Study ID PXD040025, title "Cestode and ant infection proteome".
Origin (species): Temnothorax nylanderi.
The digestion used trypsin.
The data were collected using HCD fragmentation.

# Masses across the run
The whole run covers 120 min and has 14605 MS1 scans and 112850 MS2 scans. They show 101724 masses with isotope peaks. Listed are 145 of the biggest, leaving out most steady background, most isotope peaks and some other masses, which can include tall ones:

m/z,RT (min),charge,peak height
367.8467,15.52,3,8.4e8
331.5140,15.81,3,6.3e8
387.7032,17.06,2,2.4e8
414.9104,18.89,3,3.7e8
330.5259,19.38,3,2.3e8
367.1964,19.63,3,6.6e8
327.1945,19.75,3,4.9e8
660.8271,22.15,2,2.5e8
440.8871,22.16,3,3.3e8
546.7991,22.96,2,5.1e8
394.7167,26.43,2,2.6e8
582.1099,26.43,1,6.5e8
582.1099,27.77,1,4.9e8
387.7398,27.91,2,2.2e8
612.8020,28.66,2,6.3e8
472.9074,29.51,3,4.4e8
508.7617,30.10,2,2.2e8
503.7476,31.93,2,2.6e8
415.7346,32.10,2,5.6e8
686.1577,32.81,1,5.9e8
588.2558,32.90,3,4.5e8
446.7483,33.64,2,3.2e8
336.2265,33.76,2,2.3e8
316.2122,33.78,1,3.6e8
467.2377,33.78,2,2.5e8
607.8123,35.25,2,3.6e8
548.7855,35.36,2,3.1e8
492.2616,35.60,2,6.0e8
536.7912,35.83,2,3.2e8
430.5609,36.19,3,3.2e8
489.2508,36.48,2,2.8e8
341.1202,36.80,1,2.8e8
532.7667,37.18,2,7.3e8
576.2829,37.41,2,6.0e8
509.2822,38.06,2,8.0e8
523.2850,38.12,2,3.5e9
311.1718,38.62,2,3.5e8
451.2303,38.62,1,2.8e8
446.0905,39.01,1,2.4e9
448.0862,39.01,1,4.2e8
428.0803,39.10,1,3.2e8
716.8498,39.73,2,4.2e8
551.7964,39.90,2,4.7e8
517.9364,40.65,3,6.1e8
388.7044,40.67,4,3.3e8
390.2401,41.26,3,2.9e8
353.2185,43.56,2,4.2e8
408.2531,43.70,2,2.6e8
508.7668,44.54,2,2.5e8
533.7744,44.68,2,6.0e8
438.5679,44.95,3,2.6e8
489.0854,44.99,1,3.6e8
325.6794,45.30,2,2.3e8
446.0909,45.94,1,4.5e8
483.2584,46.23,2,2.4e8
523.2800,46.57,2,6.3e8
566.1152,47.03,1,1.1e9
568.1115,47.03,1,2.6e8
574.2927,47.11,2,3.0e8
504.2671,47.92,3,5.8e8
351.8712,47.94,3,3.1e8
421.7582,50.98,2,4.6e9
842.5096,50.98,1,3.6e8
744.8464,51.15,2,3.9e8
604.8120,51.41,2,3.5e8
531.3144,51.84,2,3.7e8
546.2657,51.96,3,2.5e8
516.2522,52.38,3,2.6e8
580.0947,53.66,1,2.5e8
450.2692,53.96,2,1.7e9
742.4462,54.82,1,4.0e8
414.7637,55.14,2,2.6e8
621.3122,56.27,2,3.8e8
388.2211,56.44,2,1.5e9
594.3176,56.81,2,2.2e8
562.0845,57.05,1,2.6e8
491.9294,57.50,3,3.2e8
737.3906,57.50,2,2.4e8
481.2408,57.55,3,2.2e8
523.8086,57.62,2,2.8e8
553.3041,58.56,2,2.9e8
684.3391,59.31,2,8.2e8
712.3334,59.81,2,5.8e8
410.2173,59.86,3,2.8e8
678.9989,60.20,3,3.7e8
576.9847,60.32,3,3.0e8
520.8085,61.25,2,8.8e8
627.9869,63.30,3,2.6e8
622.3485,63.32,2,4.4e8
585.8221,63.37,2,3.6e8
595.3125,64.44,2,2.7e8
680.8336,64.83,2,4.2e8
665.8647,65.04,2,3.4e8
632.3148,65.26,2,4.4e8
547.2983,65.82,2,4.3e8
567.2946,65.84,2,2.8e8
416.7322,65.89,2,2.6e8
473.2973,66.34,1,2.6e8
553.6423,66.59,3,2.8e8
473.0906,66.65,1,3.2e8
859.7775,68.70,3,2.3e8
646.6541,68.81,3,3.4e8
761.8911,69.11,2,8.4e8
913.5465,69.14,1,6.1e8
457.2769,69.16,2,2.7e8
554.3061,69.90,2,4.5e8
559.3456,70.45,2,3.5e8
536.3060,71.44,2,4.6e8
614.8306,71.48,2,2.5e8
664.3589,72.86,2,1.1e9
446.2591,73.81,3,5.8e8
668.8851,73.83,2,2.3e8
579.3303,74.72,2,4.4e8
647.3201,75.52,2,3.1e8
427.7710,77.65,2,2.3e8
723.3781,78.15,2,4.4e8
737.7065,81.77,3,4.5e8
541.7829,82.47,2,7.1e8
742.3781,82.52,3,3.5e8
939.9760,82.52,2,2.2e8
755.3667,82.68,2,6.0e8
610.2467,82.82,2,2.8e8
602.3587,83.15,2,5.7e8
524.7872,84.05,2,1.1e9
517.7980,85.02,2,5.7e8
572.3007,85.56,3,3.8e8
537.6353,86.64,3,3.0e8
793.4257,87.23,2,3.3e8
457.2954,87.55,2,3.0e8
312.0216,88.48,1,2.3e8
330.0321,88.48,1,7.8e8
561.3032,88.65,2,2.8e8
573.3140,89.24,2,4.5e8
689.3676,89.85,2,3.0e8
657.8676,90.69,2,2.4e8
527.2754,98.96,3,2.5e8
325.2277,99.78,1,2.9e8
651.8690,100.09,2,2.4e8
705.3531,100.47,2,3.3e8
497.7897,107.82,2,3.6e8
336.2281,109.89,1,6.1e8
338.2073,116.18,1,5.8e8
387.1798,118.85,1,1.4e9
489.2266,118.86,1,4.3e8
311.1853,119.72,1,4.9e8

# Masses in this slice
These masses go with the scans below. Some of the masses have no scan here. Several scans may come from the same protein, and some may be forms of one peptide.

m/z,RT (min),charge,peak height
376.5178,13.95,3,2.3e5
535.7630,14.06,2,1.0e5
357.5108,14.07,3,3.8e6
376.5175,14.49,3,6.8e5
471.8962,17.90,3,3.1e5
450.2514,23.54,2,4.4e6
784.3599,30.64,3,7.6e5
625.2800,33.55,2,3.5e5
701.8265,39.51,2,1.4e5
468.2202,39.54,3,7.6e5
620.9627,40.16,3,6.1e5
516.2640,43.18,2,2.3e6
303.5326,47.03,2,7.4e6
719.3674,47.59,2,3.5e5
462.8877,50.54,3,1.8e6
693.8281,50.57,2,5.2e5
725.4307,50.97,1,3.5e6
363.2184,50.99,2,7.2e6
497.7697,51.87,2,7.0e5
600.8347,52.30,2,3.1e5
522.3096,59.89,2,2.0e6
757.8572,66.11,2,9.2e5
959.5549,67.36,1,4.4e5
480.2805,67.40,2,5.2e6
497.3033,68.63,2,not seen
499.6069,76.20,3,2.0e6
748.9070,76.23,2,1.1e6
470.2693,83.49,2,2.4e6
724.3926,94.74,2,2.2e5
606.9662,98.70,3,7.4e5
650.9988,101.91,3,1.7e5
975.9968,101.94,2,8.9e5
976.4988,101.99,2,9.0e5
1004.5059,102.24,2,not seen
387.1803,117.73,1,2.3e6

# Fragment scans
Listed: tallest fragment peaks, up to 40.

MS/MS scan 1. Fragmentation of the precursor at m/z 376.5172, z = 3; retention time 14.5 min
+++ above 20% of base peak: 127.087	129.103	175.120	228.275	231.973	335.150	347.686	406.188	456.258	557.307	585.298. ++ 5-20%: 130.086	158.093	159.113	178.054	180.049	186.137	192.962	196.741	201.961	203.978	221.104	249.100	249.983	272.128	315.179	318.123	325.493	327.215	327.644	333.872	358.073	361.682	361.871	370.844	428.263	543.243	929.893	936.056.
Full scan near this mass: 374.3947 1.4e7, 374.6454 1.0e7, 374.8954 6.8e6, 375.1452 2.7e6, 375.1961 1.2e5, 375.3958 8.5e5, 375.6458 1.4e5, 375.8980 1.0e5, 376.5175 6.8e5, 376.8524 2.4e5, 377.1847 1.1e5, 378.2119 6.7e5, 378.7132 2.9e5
Putative peptide: (+57.02)-RLEEHAC(+57.02)R - leaning, 75%
Source protein: beta-N-acetylhexosaminidase (LOC112464867, A0A6J1R4I3, Temnothorax curvispinosus), if the peptide is right
Labelled peaks: 175.12 [y1], 335.15 [y2], 406.19 [y3], 543.24 [y4], 272.13 [y4++], 327.22 [b2], 456.26 [b3], 585.30 [b4], 361.68 [b5++], 158.09 [y1-NH3], 318.12 [y2-NH3], 327.64 [y5-H2O++], 186.14 [a1], 428.26 [a3], 557.31 [a4], 370.84 [precursor-NH3+++]

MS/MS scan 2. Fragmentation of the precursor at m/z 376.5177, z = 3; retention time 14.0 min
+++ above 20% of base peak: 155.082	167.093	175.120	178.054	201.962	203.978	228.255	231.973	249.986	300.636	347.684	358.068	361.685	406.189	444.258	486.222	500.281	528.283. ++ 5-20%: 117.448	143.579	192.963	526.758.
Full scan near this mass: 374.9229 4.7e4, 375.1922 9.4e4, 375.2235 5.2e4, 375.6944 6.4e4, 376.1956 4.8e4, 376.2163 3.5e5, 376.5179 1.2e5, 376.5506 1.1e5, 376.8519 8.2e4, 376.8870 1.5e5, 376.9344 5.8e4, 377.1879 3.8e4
Putative peptide: RLEEH(+57.02)AC(+57.02)R - fairly confident, 90%
Source protein: beta-N-acetylhexosaminidase (LOC112464867, A0A6J1R4I3, Temnothorax curvispinosus)
Labelled peaks: 175.12 [y1], 406.19 [y3], 300.64 [y4++], 486.22 [y7++], 528.28 [b4], 361.69 [b5++], 500.28 [a4]

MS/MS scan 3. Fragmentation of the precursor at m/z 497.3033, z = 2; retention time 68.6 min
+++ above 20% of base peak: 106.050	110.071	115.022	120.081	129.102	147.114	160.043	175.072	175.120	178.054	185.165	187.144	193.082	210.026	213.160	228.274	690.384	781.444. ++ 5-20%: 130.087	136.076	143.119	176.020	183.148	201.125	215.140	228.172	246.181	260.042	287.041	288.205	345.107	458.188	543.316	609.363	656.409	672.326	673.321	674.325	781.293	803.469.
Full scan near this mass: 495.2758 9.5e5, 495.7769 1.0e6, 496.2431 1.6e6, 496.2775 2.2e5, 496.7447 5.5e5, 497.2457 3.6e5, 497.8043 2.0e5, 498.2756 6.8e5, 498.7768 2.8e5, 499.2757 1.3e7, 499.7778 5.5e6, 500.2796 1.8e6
Putative peptide: IVTALSYVK - leaning, 75%
Source protein: Hydroxymethylglutaryl-CoA synthase (DBV15_11356, A0A4S2KLC9, Temnothorax longispinosus), if the peptide is right
Labelled peaks: 147.11 [y1], 246.18 [y2], 609.36 [y5], 781.44 [y7], 213.16 [b2], 129.10 [y1-H2O], 130.09 [y1-NH3], 228.17 [y2-H2O], 185.17 [a2], 136.08 [Y immonium]

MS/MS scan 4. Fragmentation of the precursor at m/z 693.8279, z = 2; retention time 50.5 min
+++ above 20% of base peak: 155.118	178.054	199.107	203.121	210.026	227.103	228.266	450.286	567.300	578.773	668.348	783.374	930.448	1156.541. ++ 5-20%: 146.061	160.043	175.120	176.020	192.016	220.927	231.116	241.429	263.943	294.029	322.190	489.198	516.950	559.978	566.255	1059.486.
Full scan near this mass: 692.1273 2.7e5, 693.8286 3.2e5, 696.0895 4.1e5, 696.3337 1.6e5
Putative peptide: VMPEFDTPGHTR - confident, 99%
Source protein: beta-N-acetylhexosaminidase (LOC112464867, A0A6J1R4I3, Temnothorax curvispinosus)
Labelled peaks: 175.12 [y1], 567.30 [y5], 668.35 [y6], 783.37 [y7], 930.45 [y8], 1059.49 [y9], 1156.54 [y10], 578.77 [y10++], 231.12 [b2], 203.12 [a2], 199.11 [internal TP], 227.10 [internal PE], 489.20 [internal PEFD]

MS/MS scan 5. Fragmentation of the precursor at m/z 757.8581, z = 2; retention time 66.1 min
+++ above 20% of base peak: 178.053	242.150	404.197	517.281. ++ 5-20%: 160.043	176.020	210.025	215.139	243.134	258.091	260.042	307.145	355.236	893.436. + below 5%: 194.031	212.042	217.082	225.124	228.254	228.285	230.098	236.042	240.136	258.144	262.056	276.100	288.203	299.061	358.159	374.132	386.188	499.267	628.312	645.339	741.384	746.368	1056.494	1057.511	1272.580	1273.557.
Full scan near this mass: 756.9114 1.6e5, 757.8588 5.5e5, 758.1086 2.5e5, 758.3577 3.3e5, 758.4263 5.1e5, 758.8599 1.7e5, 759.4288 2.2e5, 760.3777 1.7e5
Putative peptide: LEDTYFNQDIEK - fairly confident, 90%
Source protein: Hydroxymethylglutaryl-CoA synthase (DBV15_11356, A0A4S2KLC9, Temnothorax longispinosus)
Labelled peaks: 746.37 [y6], 893.44 [y7], 1056.49 [y8], 1272.58 [y10], 243.13 [b2], 358.16 [b3], 258.14 [y2-H2O], 225.12 [b2-H2O], 215.14 [a2]

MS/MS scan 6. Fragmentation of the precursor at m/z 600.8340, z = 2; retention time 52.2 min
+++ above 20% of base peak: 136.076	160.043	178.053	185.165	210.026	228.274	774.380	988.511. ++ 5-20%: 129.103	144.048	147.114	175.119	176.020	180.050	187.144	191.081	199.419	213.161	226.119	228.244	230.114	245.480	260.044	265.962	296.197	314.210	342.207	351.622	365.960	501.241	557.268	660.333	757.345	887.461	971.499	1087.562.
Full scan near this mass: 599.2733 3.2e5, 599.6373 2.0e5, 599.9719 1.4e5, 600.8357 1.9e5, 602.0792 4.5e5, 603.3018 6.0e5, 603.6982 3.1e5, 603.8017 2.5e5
Putative peptide: IVTLNQEVER - confident, 99%
Source protein: Nuclear pore glycoprotein p62 (LOC112456180, A0A6J1Q021, Temnothorax curvispinosus)
Labelled peaks: 175.12 [y1], 660.33 [y5], 774.38 [y6], 887.46 [y7], 988.51 [y8], 213.16 [b2], 314.21 [b3], 757.35 [y6-NH3], 296.20 [b3-H2O], 185.17 [a2]

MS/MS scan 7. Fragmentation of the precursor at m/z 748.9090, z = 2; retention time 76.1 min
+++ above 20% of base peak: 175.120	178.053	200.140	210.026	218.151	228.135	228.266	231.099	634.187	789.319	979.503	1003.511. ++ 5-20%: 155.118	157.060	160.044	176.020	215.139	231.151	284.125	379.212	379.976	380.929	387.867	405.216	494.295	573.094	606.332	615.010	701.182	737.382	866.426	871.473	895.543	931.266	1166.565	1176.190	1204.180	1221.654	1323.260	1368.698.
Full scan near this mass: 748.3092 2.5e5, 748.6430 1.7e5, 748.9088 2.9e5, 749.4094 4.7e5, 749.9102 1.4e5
Putative peptide: KFELLENEYIAK - fairly confident, 90%
Source protein: beta-N-acetylhexosaminidase (LOC112464867, A0A6J1R4I3, Temnothorax curvispinosus)
Labelled peaks: 218.15 [y2], 494.30 [y4], 737.38 [y6], 866.43 [y7], 979.50 [y8], 1221.65 [y10], 1368.70 [y11], 405.22 [b3], 1003.51 [b8], 1166.57 [b9], 200.14 [y2-H2O]

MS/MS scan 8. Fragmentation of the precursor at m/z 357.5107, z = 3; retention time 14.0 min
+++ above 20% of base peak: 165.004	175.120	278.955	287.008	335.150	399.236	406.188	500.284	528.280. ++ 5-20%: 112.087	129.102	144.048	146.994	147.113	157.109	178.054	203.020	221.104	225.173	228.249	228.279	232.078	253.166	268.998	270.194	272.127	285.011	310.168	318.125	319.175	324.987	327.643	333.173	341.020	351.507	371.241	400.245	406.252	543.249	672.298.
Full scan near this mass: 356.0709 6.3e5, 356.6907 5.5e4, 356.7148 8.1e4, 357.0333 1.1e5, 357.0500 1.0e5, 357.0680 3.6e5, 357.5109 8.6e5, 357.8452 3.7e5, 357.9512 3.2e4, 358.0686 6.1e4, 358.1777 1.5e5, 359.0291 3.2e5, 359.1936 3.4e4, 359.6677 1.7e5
Against scan 2, this peptide measures about 57.02 Da lighter. Shared peaks include that scan's b4, y1 and y3. Shifted by that mass, divided by the ion's charge: scan 2's b5++ to 333.17, y4++ to 272.13.
Putative peptide: RLEEHAC(+57.02)R - confident, 99%
Source protein: beta-N-acetylhexosaminidase (LOC112464867, A0A6J1R4I3, Temnothorax curvispinosus)
Labelled peaks: 175.12 [y1], 335.15 [y2], 406.19 [y3], 543.25 [y4], 272.13 [y4++], 672.30 [y5], 270.19 [b2], 399.24 [b3], 528.28 [b4], 333.17 [b5++], 157.11 [y1-H2O], 318.13 [y2-NH3], 327.64 [y5-H2O++], 253.17 [b2-NH3], 371.24 [a3], 500.28 [a4], 351.51 [precursor-H2O+++], 232.08 [internal AC(+57.02)], 112.09 [R-NH3 immonium]

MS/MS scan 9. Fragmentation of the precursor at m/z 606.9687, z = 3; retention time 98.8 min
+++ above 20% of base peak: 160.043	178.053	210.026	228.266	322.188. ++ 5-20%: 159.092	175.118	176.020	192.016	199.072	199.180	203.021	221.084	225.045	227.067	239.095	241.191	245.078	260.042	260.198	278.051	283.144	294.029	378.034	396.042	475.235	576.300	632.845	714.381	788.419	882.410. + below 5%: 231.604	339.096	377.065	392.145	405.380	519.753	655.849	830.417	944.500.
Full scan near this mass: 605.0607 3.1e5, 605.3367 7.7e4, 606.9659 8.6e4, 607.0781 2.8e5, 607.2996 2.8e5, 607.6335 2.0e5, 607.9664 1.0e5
Putative peptide: EDFYLLRPSNFDFR - confident, 99%
Source protein: beta-N-acetylhexosaminidase (LOC112464867, A0A6J1R4I3, Temnothorax curvispinosus)
Labelled peaks: 175.12 [y1], 322.19 [y2], 882.41 [y7], 519.75 [y8++], 576.30 [y9++], 632.85 [y10++], 714.38 [y11++], 245.08 [b2], 392.15 [b3], 227.07 [b2-H2O]

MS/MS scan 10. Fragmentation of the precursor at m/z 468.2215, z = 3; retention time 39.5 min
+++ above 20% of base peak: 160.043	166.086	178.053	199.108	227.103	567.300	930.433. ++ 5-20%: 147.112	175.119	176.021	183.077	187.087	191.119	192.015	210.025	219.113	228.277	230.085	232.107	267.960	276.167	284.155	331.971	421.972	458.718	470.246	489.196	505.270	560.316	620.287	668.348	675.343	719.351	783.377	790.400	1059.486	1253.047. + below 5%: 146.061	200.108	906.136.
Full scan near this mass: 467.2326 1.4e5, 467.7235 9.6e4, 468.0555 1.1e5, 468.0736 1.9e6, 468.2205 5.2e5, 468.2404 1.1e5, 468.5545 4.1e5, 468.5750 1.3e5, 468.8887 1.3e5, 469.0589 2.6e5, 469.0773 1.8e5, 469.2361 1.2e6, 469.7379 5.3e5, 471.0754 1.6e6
Relative to scan 4, this peptide measures about 16.00 Da heavier. The peaks in common include scan 4's y1, y5, y6, y7, y8 and y9.
Putative peptide: VM(+15.99)PEFDTPGHTR - confident, 99%
Source protein: beta-N-acetylhexosaminidase (LOC112464867, A0A6J1R4I3, Temnothorax curvispinosus)
Labelled peaks: 175.12 [y1], 276.17 [y2], 470.25 [y4], 567.30 [y5], 284.16 [y5++], 668.35 [y6], 783.38 [y7], 930.43 [y8], 1059.49 [y9], 219.11 [a2], 489.20 [internal PEFD]

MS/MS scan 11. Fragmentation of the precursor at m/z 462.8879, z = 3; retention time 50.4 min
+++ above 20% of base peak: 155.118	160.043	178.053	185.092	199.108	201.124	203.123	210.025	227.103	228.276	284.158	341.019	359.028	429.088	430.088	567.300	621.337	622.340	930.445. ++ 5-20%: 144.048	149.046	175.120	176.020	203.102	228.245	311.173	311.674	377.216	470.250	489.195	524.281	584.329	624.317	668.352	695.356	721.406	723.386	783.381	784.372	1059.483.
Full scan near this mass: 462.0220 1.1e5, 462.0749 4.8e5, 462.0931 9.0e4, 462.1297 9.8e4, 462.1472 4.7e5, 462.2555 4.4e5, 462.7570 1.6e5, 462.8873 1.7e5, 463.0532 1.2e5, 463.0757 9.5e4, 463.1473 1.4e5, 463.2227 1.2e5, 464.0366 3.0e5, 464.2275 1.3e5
The same neutral mass as scan 4, in a different charge state and at about the same time. Recurring here: that scan's y1, y5, y6, y7, y8 and y9.
Putative peptide: VMPEFDTPGHTR - confident, 99%
Source protein: beta-N-acetylhexosaminidase (LOC112464867, A0A6J1R4I3, Temnothorax curvispinosus)
Labelled peaks: 175.12 [y1], 470.25 [y4], 567.30 [y5], 284.16 [y5++], 668.35 [y6], 783.38 [y7], 930.45 [y8], 1059.48 [y9], 203.12 [a2]

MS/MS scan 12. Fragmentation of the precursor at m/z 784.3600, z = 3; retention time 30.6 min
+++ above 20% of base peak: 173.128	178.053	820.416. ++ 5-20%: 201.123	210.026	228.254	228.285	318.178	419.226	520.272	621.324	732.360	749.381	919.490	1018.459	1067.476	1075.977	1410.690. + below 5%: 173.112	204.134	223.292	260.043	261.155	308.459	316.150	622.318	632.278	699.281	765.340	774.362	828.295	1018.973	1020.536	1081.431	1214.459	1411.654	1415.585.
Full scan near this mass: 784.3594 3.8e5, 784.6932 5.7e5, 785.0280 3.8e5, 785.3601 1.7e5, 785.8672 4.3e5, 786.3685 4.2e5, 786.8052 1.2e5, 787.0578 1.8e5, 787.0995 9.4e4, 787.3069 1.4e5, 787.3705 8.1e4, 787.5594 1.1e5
Putative peptide: SIDSNDTAHSDSTTVAQTTTGGGK - confident, 99%
Source protein: Na(+)/H(+) exchange regulatory cofactor NHE-RF1 (LOC112460092, A0A6J1QDJ7, Temnothorax curvispinosus)
Labelled peaks: 204.13 [y2], 261.16 [y3], 318.18 [y4], 419.23 [y5], 520.27 [y6], 621.32 [y7], 749.38 [y8], 820.42 [y9], 919.49 [y10], 1020.54 [y11], 1410.69 [y15], 774.36 [y16++], 1018.46 [y21++], 1075.98 [y22++], 201.12 [b2], 316.15 [b3], 732.36 [y8-NH3], 1067.48 [y22-NH3++], 173.13 [a2]

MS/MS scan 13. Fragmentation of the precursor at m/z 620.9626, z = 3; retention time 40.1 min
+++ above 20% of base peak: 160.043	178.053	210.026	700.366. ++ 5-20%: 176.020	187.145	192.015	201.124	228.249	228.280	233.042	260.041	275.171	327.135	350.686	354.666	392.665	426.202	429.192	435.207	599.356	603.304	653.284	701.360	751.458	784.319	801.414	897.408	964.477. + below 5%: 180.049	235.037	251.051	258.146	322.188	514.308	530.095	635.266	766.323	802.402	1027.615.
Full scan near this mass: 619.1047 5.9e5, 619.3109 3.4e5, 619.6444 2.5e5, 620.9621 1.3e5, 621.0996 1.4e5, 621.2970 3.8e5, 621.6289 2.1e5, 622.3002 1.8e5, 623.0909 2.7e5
Putative peptide: GAYHHSMIYTPNDVQK - confident, 99%
Source protein: beta-N-acetylhexosaminidase (LOC112464867, A0A6J1R4I3, Temnothorax curvispinosus)
Labelled peaks: 275.17 [y2], 700.37 [y6], 350.69 [y6++], 801.41 [y7], 964.48 [y8], 429.19 [b4], 653.28 [b6], 784.32 [b7], 392.67 [b7++], 897.41 [b8], 258.15 [y2-NH3], 635.27 [b6-H2O], 426.20 [internal PNDV]

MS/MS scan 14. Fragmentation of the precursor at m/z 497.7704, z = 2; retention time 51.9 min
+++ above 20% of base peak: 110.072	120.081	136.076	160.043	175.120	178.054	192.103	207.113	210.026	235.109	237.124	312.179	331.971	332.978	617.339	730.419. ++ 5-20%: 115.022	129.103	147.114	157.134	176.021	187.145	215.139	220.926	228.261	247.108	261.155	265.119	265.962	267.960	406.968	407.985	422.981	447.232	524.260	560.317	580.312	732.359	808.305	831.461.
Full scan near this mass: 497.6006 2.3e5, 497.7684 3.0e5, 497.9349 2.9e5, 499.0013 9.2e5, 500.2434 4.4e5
Putative peptide: YTIGLGQSR - confident, 99%
Source protein: Hydroxymethylglutaryl-CoA synthase (DBV15_11356, A0A4S2KLC9, Temnothorax longispinosus)
Labelled peaks: 175.12 [y1], 447.23 [y4], 560.32 [y5], 617.34 [y6], 730.42 [y7], 265.12 [b2], 247.11 [b2-H2O], 237.12 [a2], 136.08 [Y immonium]

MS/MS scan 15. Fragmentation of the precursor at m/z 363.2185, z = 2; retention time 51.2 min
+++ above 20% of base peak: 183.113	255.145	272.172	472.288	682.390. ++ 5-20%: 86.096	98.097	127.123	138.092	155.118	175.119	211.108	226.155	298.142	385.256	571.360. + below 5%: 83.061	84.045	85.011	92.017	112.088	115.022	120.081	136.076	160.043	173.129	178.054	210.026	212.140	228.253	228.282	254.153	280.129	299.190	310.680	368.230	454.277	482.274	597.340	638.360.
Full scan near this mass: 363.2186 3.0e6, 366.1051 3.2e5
Putative peptide: VGPSLPR - fairly confident, 95%
Source protein: Uncharacterized protein (DBV15_01521, A0A4S2KU84, Temnothorax longispinosus)
Labelled peaks: 175.12 [y1], 272.17 [y2], 385.26 [y3], 472.29 [y4], 254.15 [b3], 255.15 [y2-NH3], 368.23 [y3-NH3], 454.28 [y4-H2O], 226.16 [a3], 86.10 [L/I immonium], 112.09 [R-NH3 immonium]

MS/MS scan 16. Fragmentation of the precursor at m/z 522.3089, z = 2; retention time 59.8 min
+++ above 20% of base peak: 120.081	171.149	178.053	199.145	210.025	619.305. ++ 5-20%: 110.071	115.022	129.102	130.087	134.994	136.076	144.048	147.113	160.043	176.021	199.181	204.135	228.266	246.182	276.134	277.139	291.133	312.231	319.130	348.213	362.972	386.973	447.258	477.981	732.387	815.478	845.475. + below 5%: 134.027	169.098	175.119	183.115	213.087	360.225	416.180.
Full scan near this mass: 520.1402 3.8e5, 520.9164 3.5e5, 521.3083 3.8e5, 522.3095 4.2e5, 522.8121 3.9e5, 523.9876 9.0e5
Putative peptide: VVLIGDSGVGK - fairly confident, 95%
Source protein: Beta-ureidopropionase (DBV15_00535, A0A4S2KT36, Temnothorax longispinosus)
Labelled peaks: 147.11 [y1], 204.14 [y2], 360.23 [y4], 447.26 [y5], 619.31 [y7], 732.39 [y8], 845.48 [y9], 199.15 [b2], 312.23 [b3], 129.10 [y1-H2O], 130.09 [y1-NH3], 171.15 [a2]

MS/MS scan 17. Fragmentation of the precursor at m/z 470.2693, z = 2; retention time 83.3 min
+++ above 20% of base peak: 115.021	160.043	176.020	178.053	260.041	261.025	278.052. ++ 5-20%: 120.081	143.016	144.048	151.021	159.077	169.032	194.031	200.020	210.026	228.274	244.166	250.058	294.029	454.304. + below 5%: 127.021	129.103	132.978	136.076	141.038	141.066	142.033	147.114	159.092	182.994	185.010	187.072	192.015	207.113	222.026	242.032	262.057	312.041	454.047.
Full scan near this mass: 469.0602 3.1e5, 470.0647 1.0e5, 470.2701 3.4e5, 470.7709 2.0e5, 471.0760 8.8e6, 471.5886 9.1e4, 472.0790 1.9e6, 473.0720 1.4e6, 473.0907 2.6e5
Putative peptide: GELWPLPK - fairly confident, 90%
Source protein: beta-N-acetylhexosaminidase (LOC112464867, A0A6J1R4I3, Temnothorax curvispinosus)
Labelled peaks: 147.11 [y1], 244.17 [y2], 454.30 [y4], 187.07 [b2], 129.10 [y1-H2O], 159.08 [a2], 159.09 [W immonium]

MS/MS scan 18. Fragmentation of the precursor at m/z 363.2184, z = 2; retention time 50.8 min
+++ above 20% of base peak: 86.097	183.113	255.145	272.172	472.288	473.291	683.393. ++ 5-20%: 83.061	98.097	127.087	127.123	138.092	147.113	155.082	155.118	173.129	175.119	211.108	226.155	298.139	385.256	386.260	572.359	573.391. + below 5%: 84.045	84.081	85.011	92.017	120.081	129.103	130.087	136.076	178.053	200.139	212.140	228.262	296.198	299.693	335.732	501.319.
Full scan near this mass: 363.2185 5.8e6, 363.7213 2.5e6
The same precursor as scan 15 and at about the same time. Recurring here: that scan's y1, y2, y3 and y4.
Putative peptide: VGPSLPR - fairly confident, 95%
Source protein: Uncharacterized protein (DBV15_01521, A0A4S2KU84, Temnothorax longispinosus)
Labelled peaks: 175.12 [y1], 272.17 [y2], 385.26 [y3], 472.29 [y4], 255.15 [y2-NH3], 129.10 [a2], 226.16 [a3], 86.10 [L/I immonium]

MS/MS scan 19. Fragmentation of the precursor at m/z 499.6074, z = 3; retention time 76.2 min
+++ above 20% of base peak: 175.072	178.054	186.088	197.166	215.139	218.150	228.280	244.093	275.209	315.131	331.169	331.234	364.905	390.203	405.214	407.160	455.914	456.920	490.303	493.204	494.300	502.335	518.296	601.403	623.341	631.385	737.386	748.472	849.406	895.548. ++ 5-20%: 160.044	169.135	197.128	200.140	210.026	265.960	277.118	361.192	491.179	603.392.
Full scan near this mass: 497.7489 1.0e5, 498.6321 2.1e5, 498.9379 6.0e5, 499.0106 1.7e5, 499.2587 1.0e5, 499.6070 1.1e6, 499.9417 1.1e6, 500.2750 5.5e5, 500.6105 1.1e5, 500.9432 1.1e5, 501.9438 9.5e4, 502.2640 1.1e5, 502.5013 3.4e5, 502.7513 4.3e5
The same neutral mass as scan 7, in a different charge state and at about the same time. Recurring here: scan 7's b3, y2, y4 and y6.
Putative peptide: KFELLENEYIAK - confident, 99%
Source protein: beta-N-acetylhexosaminidase (LOC112464867, A0A6J1R4I3, Temnothorax curvispinosus)
Labelled peaks: 218.15 [y2], 331.23 [y3], 494.30 [y4], 623.34 [y5], 737.39 [y6], 405.21 [b3], 518.30 [b4], 631.39 [b5], 200.14 [y2-H2O], 849.41 [y7-NH3], 490.30 [a4], 390.20 [internal FEL], 407.16 [internal NEY]

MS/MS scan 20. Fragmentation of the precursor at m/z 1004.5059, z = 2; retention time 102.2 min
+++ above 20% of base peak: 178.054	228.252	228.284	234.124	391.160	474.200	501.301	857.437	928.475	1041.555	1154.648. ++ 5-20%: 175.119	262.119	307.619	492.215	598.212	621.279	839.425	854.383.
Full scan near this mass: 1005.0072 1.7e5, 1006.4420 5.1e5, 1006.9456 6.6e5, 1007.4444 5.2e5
Putative peptide: (+57.02)-GFETFSQILAPSGDGPSLK - tentative, 40%
Source protein: beta-N-acetylhexosaminidase (LOC112464867, A0A6J1R4I3, Temnothorax curvispinosus), if the peptide is right
Labelled peaks: 501.30 [y5], 857.44 [y9], 928.48 [y10], 1041.56 [y11], 1154.65 [y12], 262.12 [b2], 391.16 [b3], 492.22 [b4], 854.38 [b7], 839.43 [y9-H2O], 474.20 [b4-H2O], 621.28 [b5-H2O], 234.12 [a2]

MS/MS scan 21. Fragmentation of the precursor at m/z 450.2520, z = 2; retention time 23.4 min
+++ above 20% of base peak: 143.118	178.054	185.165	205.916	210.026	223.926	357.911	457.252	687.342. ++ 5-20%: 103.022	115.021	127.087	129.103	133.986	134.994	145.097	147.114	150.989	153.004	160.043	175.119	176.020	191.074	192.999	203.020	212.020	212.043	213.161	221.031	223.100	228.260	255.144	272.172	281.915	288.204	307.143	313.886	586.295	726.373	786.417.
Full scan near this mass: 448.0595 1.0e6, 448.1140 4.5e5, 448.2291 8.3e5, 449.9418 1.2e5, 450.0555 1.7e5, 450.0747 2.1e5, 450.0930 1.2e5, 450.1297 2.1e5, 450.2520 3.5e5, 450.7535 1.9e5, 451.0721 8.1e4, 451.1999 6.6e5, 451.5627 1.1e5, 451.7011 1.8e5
Putative peptide: LVTEGQPR - confident, 99%
Source protein: beta-N-acetylhexosaminidase (LOC112464867, A0A6J1R4I3, Temnothorax curvispinosus)
Labelled peaks: 175.12 [y1], 272.17 [y2], 457.25 [y4], 586.30 [y5], 687.34 [y6], 786.42 [y7], 213.16 [b2], 255.14 [y2-NH3], 185.17 [a2]

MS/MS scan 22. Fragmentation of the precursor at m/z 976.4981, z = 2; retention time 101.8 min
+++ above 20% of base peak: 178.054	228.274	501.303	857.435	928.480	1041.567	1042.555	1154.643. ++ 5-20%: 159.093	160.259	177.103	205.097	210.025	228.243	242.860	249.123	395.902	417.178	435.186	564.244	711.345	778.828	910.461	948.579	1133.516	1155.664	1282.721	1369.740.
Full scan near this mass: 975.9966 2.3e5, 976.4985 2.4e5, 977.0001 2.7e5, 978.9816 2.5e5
Putative peptide: GFETFSQILAPSGDGPSLK picked at isotope +1 - confident, 99%
Source protein: beta-N-acetylhexosaminidase (LOC112464867, A0A6J1R4I3, Temnothorax curvispinosus)
Labelled peaks: 501.30 [y5], 857.44 [y9], 928.48 [y10], 1041.57 [y11], 1154.64 [y12], 1282.72 [y13], 1369.74 [y14], 205.10 [b2], 435.19 [b4], 910.46 [y10-H2O], 417.18 [b4-H2O], 564.24 [b5-H2O], 177.10 [a2], 249.12 [internal TF]

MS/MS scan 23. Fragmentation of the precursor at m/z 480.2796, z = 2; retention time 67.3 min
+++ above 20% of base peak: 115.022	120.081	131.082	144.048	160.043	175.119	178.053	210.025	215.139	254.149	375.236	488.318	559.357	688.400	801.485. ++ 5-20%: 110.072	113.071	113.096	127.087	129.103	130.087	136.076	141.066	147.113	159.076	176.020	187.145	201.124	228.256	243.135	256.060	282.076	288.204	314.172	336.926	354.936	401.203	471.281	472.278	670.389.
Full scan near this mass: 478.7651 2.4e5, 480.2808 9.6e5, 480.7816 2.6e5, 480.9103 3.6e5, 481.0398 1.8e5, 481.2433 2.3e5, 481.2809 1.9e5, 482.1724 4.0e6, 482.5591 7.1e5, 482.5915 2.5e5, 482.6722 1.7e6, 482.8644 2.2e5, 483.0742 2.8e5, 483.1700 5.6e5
Putative peptide: GTLEALSIR - confident, 99%
Source protein: beta-N-acetylhexosaminidase (LOC112464867, A0A6J1R4I3, Temnothorax curvispinosus)
Labelled peaks: 175.12 [y1], 288.20 [y2], 375.24 [y3], 488.32 [y4], 559.36 [y5], 688.40 [y6], 801.49 [y7], 159.08 [b2], 401.20 [b4], 670.39 [y6-H2O], 141.07 [b2-H2O], 254.15 [b3-H2O], 131.08 [a2], 187.15 [internal TL-CO], 201.12 [internal LS], 215.14 [internal TL], 243.14 [internal LE], 314.17 [internal LEA]

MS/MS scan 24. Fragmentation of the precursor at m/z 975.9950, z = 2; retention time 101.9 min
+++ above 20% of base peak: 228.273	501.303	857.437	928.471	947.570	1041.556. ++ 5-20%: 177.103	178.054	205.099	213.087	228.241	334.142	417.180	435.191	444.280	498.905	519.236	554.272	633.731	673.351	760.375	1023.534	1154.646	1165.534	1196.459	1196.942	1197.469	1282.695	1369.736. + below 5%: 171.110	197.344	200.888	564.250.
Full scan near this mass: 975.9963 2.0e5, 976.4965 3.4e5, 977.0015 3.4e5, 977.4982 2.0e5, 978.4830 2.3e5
Putative peptide: GFETFSQILAPSGDGPSLK - confident, 99%
Source protein: beta-N-acetylhexosaminidase (LOC112464867, A0A6J1R4I3, Temnothorax curvispinosus)
Labelled peaks: 444.28 [y4], 501.30 [y5], 673.35 [y7], 760.38 [y8], 857.44 [y9], 928.47 [y10], 1041.56 [y11], 1154.65 [y12], 1282.70 [y13], 1369.74 [y14], 205.10 [b2], 334.14 [b3], 435.19 [b4], 1023.53 [b9], 417.18 [b4-H2O], 564.25 [b5-H2O], 177.10 [a2]

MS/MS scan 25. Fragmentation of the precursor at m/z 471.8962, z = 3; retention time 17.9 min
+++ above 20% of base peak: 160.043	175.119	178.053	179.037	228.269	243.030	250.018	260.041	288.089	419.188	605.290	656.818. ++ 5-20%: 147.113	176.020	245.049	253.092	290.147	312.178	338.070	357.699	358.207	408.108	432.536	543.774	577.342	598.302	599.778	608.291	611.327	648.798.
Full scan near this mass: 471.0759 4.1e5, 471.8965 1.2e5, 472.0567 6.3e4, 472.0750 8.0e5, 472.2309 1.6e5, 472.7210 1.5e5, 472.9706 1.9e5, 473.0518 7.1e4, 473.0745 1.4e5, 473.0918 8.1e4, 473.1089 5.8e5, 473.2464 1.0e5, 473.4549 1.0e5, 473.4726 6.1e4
Putative peptide: TPERNPNSVEDR - confident, 99%
Source protein: Na(+)/H(+) exchange regulatory cofactor NHE-RF1 (LOC112460092, A0A6J1QDJ7, Temnothorax curvispinosus)
Labelled peaks: 175.12 [y1], 290.15 [y2], 419.19 [y3], 605.29 [y5], 543.77 [y9++], 608.29 [y10++], 656.82 [y11++], 598.30 [b5], 599.78 [y10-NH3++]

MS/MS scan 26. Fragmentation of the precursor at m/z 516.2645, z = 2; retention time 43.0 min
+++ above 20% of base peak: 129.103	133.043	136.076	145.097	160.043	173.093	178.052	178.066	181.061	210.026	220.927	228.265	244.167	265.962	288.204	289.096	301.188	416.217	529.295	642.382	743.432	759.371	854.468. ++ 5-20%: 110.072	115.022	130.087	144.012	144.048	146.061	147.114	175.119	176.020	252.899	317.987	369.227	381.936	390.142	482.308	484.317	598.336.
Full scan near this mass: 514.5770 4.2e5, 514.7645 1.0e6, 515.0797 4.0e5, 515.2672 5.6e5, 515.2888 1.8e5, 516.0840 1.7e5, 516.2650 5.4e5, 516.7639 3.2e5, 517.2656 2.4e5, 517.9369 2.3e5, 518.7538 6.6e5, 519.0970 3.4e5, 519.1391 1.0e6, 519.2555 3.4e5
Putative peptide: C(+57.02)QTILDGPK - confident, 99%
Source protein: beta-N-acetylhexosaminidase (LOC112464867, A0A6J1R4I3, Temnothorax curvispinosus)
Labelled peaks: 147.11 [y1], 244.17 [y2], 301.19 [y3], 416.22 [y4], 529.30 [y5], 642.38 [y6], 743.43 [y7], 289.10 [b2], 390.14 [b3], 129.10 [y1-H2O], 130.09 [y1-NH3], 854.47 [y8-NH3], 133.04 [a1]

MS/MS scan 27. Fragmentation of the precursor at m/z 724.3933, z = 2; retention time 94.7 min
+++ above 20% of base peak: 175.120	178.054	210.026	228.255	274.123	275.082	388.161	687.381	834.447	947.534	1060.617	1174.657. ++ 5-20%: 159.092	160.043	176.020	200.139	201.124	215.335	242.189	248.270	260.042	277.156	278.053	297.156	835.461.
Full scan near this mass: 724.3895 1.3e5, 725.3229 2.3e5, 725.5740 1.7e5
Putative peptide: LC(+57.02)NILFAQELAR - confident, 99%
Source protein: WW domain-containing oxidoreductase (LOC112463029, A0A6J1QVN3, Temnothorax curvispinosus)
Labelled peaks: 175.12 [y1], 687.38 [y6], 834.45 [y7], 947.53 [y8], 1060.62 [y9], 1174.66 [y10], 274.12 [b2], 388.16 [b3], 275.08 [internal C(+57.02)N]

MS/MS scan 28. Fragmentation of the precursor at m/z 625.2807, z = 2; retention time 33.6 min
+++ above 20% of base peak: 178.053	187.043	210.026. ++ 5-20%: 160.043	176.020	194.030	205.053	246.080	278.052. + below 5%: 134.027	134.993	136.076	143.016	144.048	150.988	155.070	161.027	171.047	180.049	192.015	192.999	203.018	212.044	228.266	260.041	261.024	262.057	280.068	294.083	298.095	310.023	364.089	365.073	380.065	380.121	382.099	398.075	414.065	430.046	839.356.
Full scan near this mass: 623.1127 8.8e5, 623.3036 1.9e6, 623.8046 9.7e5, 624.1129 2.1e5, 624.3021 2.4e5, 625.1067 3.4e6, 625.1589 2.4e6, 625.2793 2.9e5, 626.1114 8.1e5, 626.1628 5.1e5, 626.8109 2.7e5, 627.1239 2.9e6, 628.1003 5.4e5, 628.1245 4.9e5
Putative peptide: HC(+57.02)ISPEDYTK - tentative, 60%
Source protein: Hydroxymethylglutaryl-CoA synthase (DBV15_11356, A0A4S2KLC9, Temnothorax longispinosus), if the peptide is right
Labelled peaks: 298.10 [b2], 136.08 [Y immonium]

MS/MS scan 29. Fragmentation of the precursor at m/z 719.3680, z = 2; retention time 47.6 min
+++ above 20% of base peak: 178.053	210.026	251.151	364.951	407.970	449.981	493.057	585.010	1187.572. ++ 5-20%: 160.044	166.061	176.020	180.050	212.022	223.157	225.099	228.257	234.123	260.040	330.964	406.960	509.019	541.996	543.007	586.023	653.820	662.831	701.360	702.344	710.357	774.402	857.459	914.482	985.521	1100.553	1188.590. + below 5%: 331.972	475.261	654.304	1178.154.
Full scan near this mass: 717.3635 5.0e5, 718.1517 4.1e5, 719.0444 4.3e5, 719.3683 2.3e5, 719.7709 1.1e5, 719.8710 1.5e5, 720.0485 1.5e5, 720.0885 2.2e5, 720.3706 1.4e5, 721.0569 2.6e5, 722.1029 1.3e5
Putative peptide: LHSDAGPWVQATR - confident, 99%
Source protein: beta-N-acetylhexosaminidase (LOC112464867, A0A6J1R4I3, Temnothorax curvispinosus)
Labelled peaks: 475.26 [y4], 857.46 [y7], 914.48 [y8], 985.52 [y9], 1100.55 [y10], 1187.57 [y11], 662.83 [y12++], 251.15 [b2], 653.82 [y12-H2O++], 654.30 [y12-NH3++], 223.16 [a2], 710.36 [precursor-H2O++]

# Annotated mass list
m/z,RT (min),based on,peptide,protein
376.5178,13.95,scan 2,RLEEH(+57.02)AC(+57.02)R,beta-N-acetylhexosaminidase (A0A6J1R4I3)
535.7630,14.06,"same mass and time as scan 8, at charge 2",RLEEHAC(+57.02)R,beta-N-acetylhexosaminidase (A0A6J1R4I3)
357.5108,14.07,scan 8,RLEEHAC(+57.02)R,beta-N-acetylhexosaminidase (A0A6J1R4I3)
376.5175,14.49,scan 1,(+57.02)-RLEEHAC(+57.02)R (uncertain),"beta-N-acetylhexosaminidase (A0A6J1R4I3), if the peptide is right"
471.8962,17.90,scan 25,TPERNPNSVEDR,Na(+)/H(+) exchange regulatory cofactor NHE-RF1 (A0A6J1QDJ7)
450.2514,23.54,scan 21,LVTEGQPR,beta-N-acetylhexosaminidase (A0A6J1R4I3)
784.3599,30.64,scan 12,SIDSNDTAHSDSTTVAQTTTGGGK,Na(+)/H(+) exchange regulatory cofactor NHE-RF1 (A0A6J1QDJ7)
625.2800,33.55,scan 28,HC(+57.02)ISPEDYTK (uncertain),"Hydroxymethylglutaryl-CoA synthase (A0A4S2KLC9), if the peptide is right"
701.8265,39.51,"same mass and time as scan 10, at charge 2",VM(+15.99)PEFDTPGHTR,beta-N-acetylhexosaminidase (A0A6J1R4I3)
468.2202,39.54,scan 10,VM(+15.99)PEFDTPGHTR,beta-N-acetylhexosaminidase (A0A6J1R4I3)
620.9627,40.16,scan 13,GAYHHSMIYTPNDVQK,beta-N-acetylhexosaminidase (A0A6J1R4I3)
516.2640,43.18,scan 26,C(+57.02)QTILDGPK,beta-N-acetylhexosaminidase (A0A6J1R4I3)
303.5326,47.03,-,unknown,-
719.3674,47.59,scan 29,LHSDAGPWVQATR,beta-N-acetylhexosaminidase (A0A6J1R4I3)
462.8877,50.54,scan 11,VMPEFDTPGHTR,beta-N-acetylhexosaminidase (A0A6J1R4I3)
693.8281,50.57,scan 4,VMPEFDTPGHTR,beta-N-acetylhexosaminidase (A0A6J1R4I3)
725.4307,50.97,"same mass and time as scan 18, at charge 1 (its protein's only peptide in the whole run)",VGPSLPR,Uncharacterized protein (A0A4S2KU84) (rests on one peptide)
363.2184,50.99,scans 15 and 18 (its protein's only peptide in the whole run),VGPSLPR,Uncharacterized protein (A0A4S2KU84) (rests on one peptide)
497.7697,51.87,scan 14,YTIGLGQSR,Hydroxymethylglutaryl-CoA synthase (A0A4S2KLC9)
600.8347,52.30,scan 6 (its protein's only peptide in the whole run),IVTLNQEVER,Nuclear pore glycoprotein p62 (A0A6J1Q021) (rests on one peptide)
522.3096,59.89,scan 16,VVLIGDSGVGK,Beta-ureidopropionase (A0A4S2KT36)
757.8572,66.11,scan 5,LEDTYFNQDIEK,Hydroxymethylglutaryl-CoA synthase (A0A4S2KLC9)
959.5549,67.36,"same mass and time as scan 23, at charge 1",GTLEALSIR,beta-N-acetylhexosaminidase (A0A6J1R4I3)
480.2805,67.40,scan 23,GTLEALSIR,beta-N-acetylhexosaminidase (A0A6J1R4I3)
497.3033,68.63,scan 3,IVTALSYVK (uncertain),"Hydroxymethylglutaryl-CoA synthase (A0A4S2KLC9), if the peptide is right"
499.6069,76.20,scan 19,KFELLENEYIAK,beta-N-acetylhexosaminidase (A0A6J1R4I3)
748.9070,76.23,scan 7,KFELLENEYIAK,beta-N-acetylhexosaminidase (A0A6J1R4I3)
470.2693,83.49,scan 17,GELWPLPK,beta-N-acetylhexosaminidase (A0A6J1R4I3)
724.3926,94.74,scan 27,LC(+57.02)NILFAQELAR,WW domain-containing oxidoreductase (A0A6J1QVN3)
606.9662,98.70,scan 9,EDFYLLRPSNFDFR,beta-N-acetylhexosaminidase (A0A6J1R4I3)
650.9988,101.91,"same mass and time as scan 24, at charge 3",GFETFSQILAPSGDGPSLK,beta-N-acetylhexosaminidase (A0A6J1R4I3)
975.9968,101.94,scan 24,GFETFSQILAPSGDGPSLK,beta-N-acetylhexosaminidase (A0A6J1R4I3)
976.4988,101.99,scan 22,GFETFSQILAPSGDGPSLK picked at isotope +1,beta-N-acetylhexosaminidase (A0A6J1R4I3)
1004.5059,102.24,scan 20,(+57.02)-GFETFSQILAPSGDGPSLK (only a guess),"beta-N-acetylhexosaminidase (A0A6J1R4I3), if the peptide is right"
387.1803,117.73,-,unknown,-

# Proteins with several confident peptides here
- Scans 2, 4, 7, 8, 9, 10, 11, 13, 17, 19, 21, 22, 23, 24, 26 and 29: 11 peptides of beta-N-acetylhexosaminidase (LOC112464867, A0A6J1R4I3, Temnothorax curvispinosus). These scans cover residues 22-42, 48-61, 90-97, 108-116, 161-179, 182-190, 249-264, 276-287, 371-382 and 519-526 of its 1634 residues. Scans 1 and 20 may belong here too.
- Scans 5 and 14: 2 peptides of Hydroxymethylglutaryl-CoA synthase (DBV15_11356, A0A4S2KLC9, Temnothorax longispinosus). These scans cover residues 37-45 and 292-303 of its 455 residues. Scans 3 and 28 may belong here too.
- Scans 12 and 25: 2 peptides of Na(+)/H(+) exchange regulatory cofactor NHE-RF1 (LOC112460092, A0A6J1QDJ7, Temnothorax curvispinosus). These scans cover residues 119-130 and 145-168 of its 245 residues.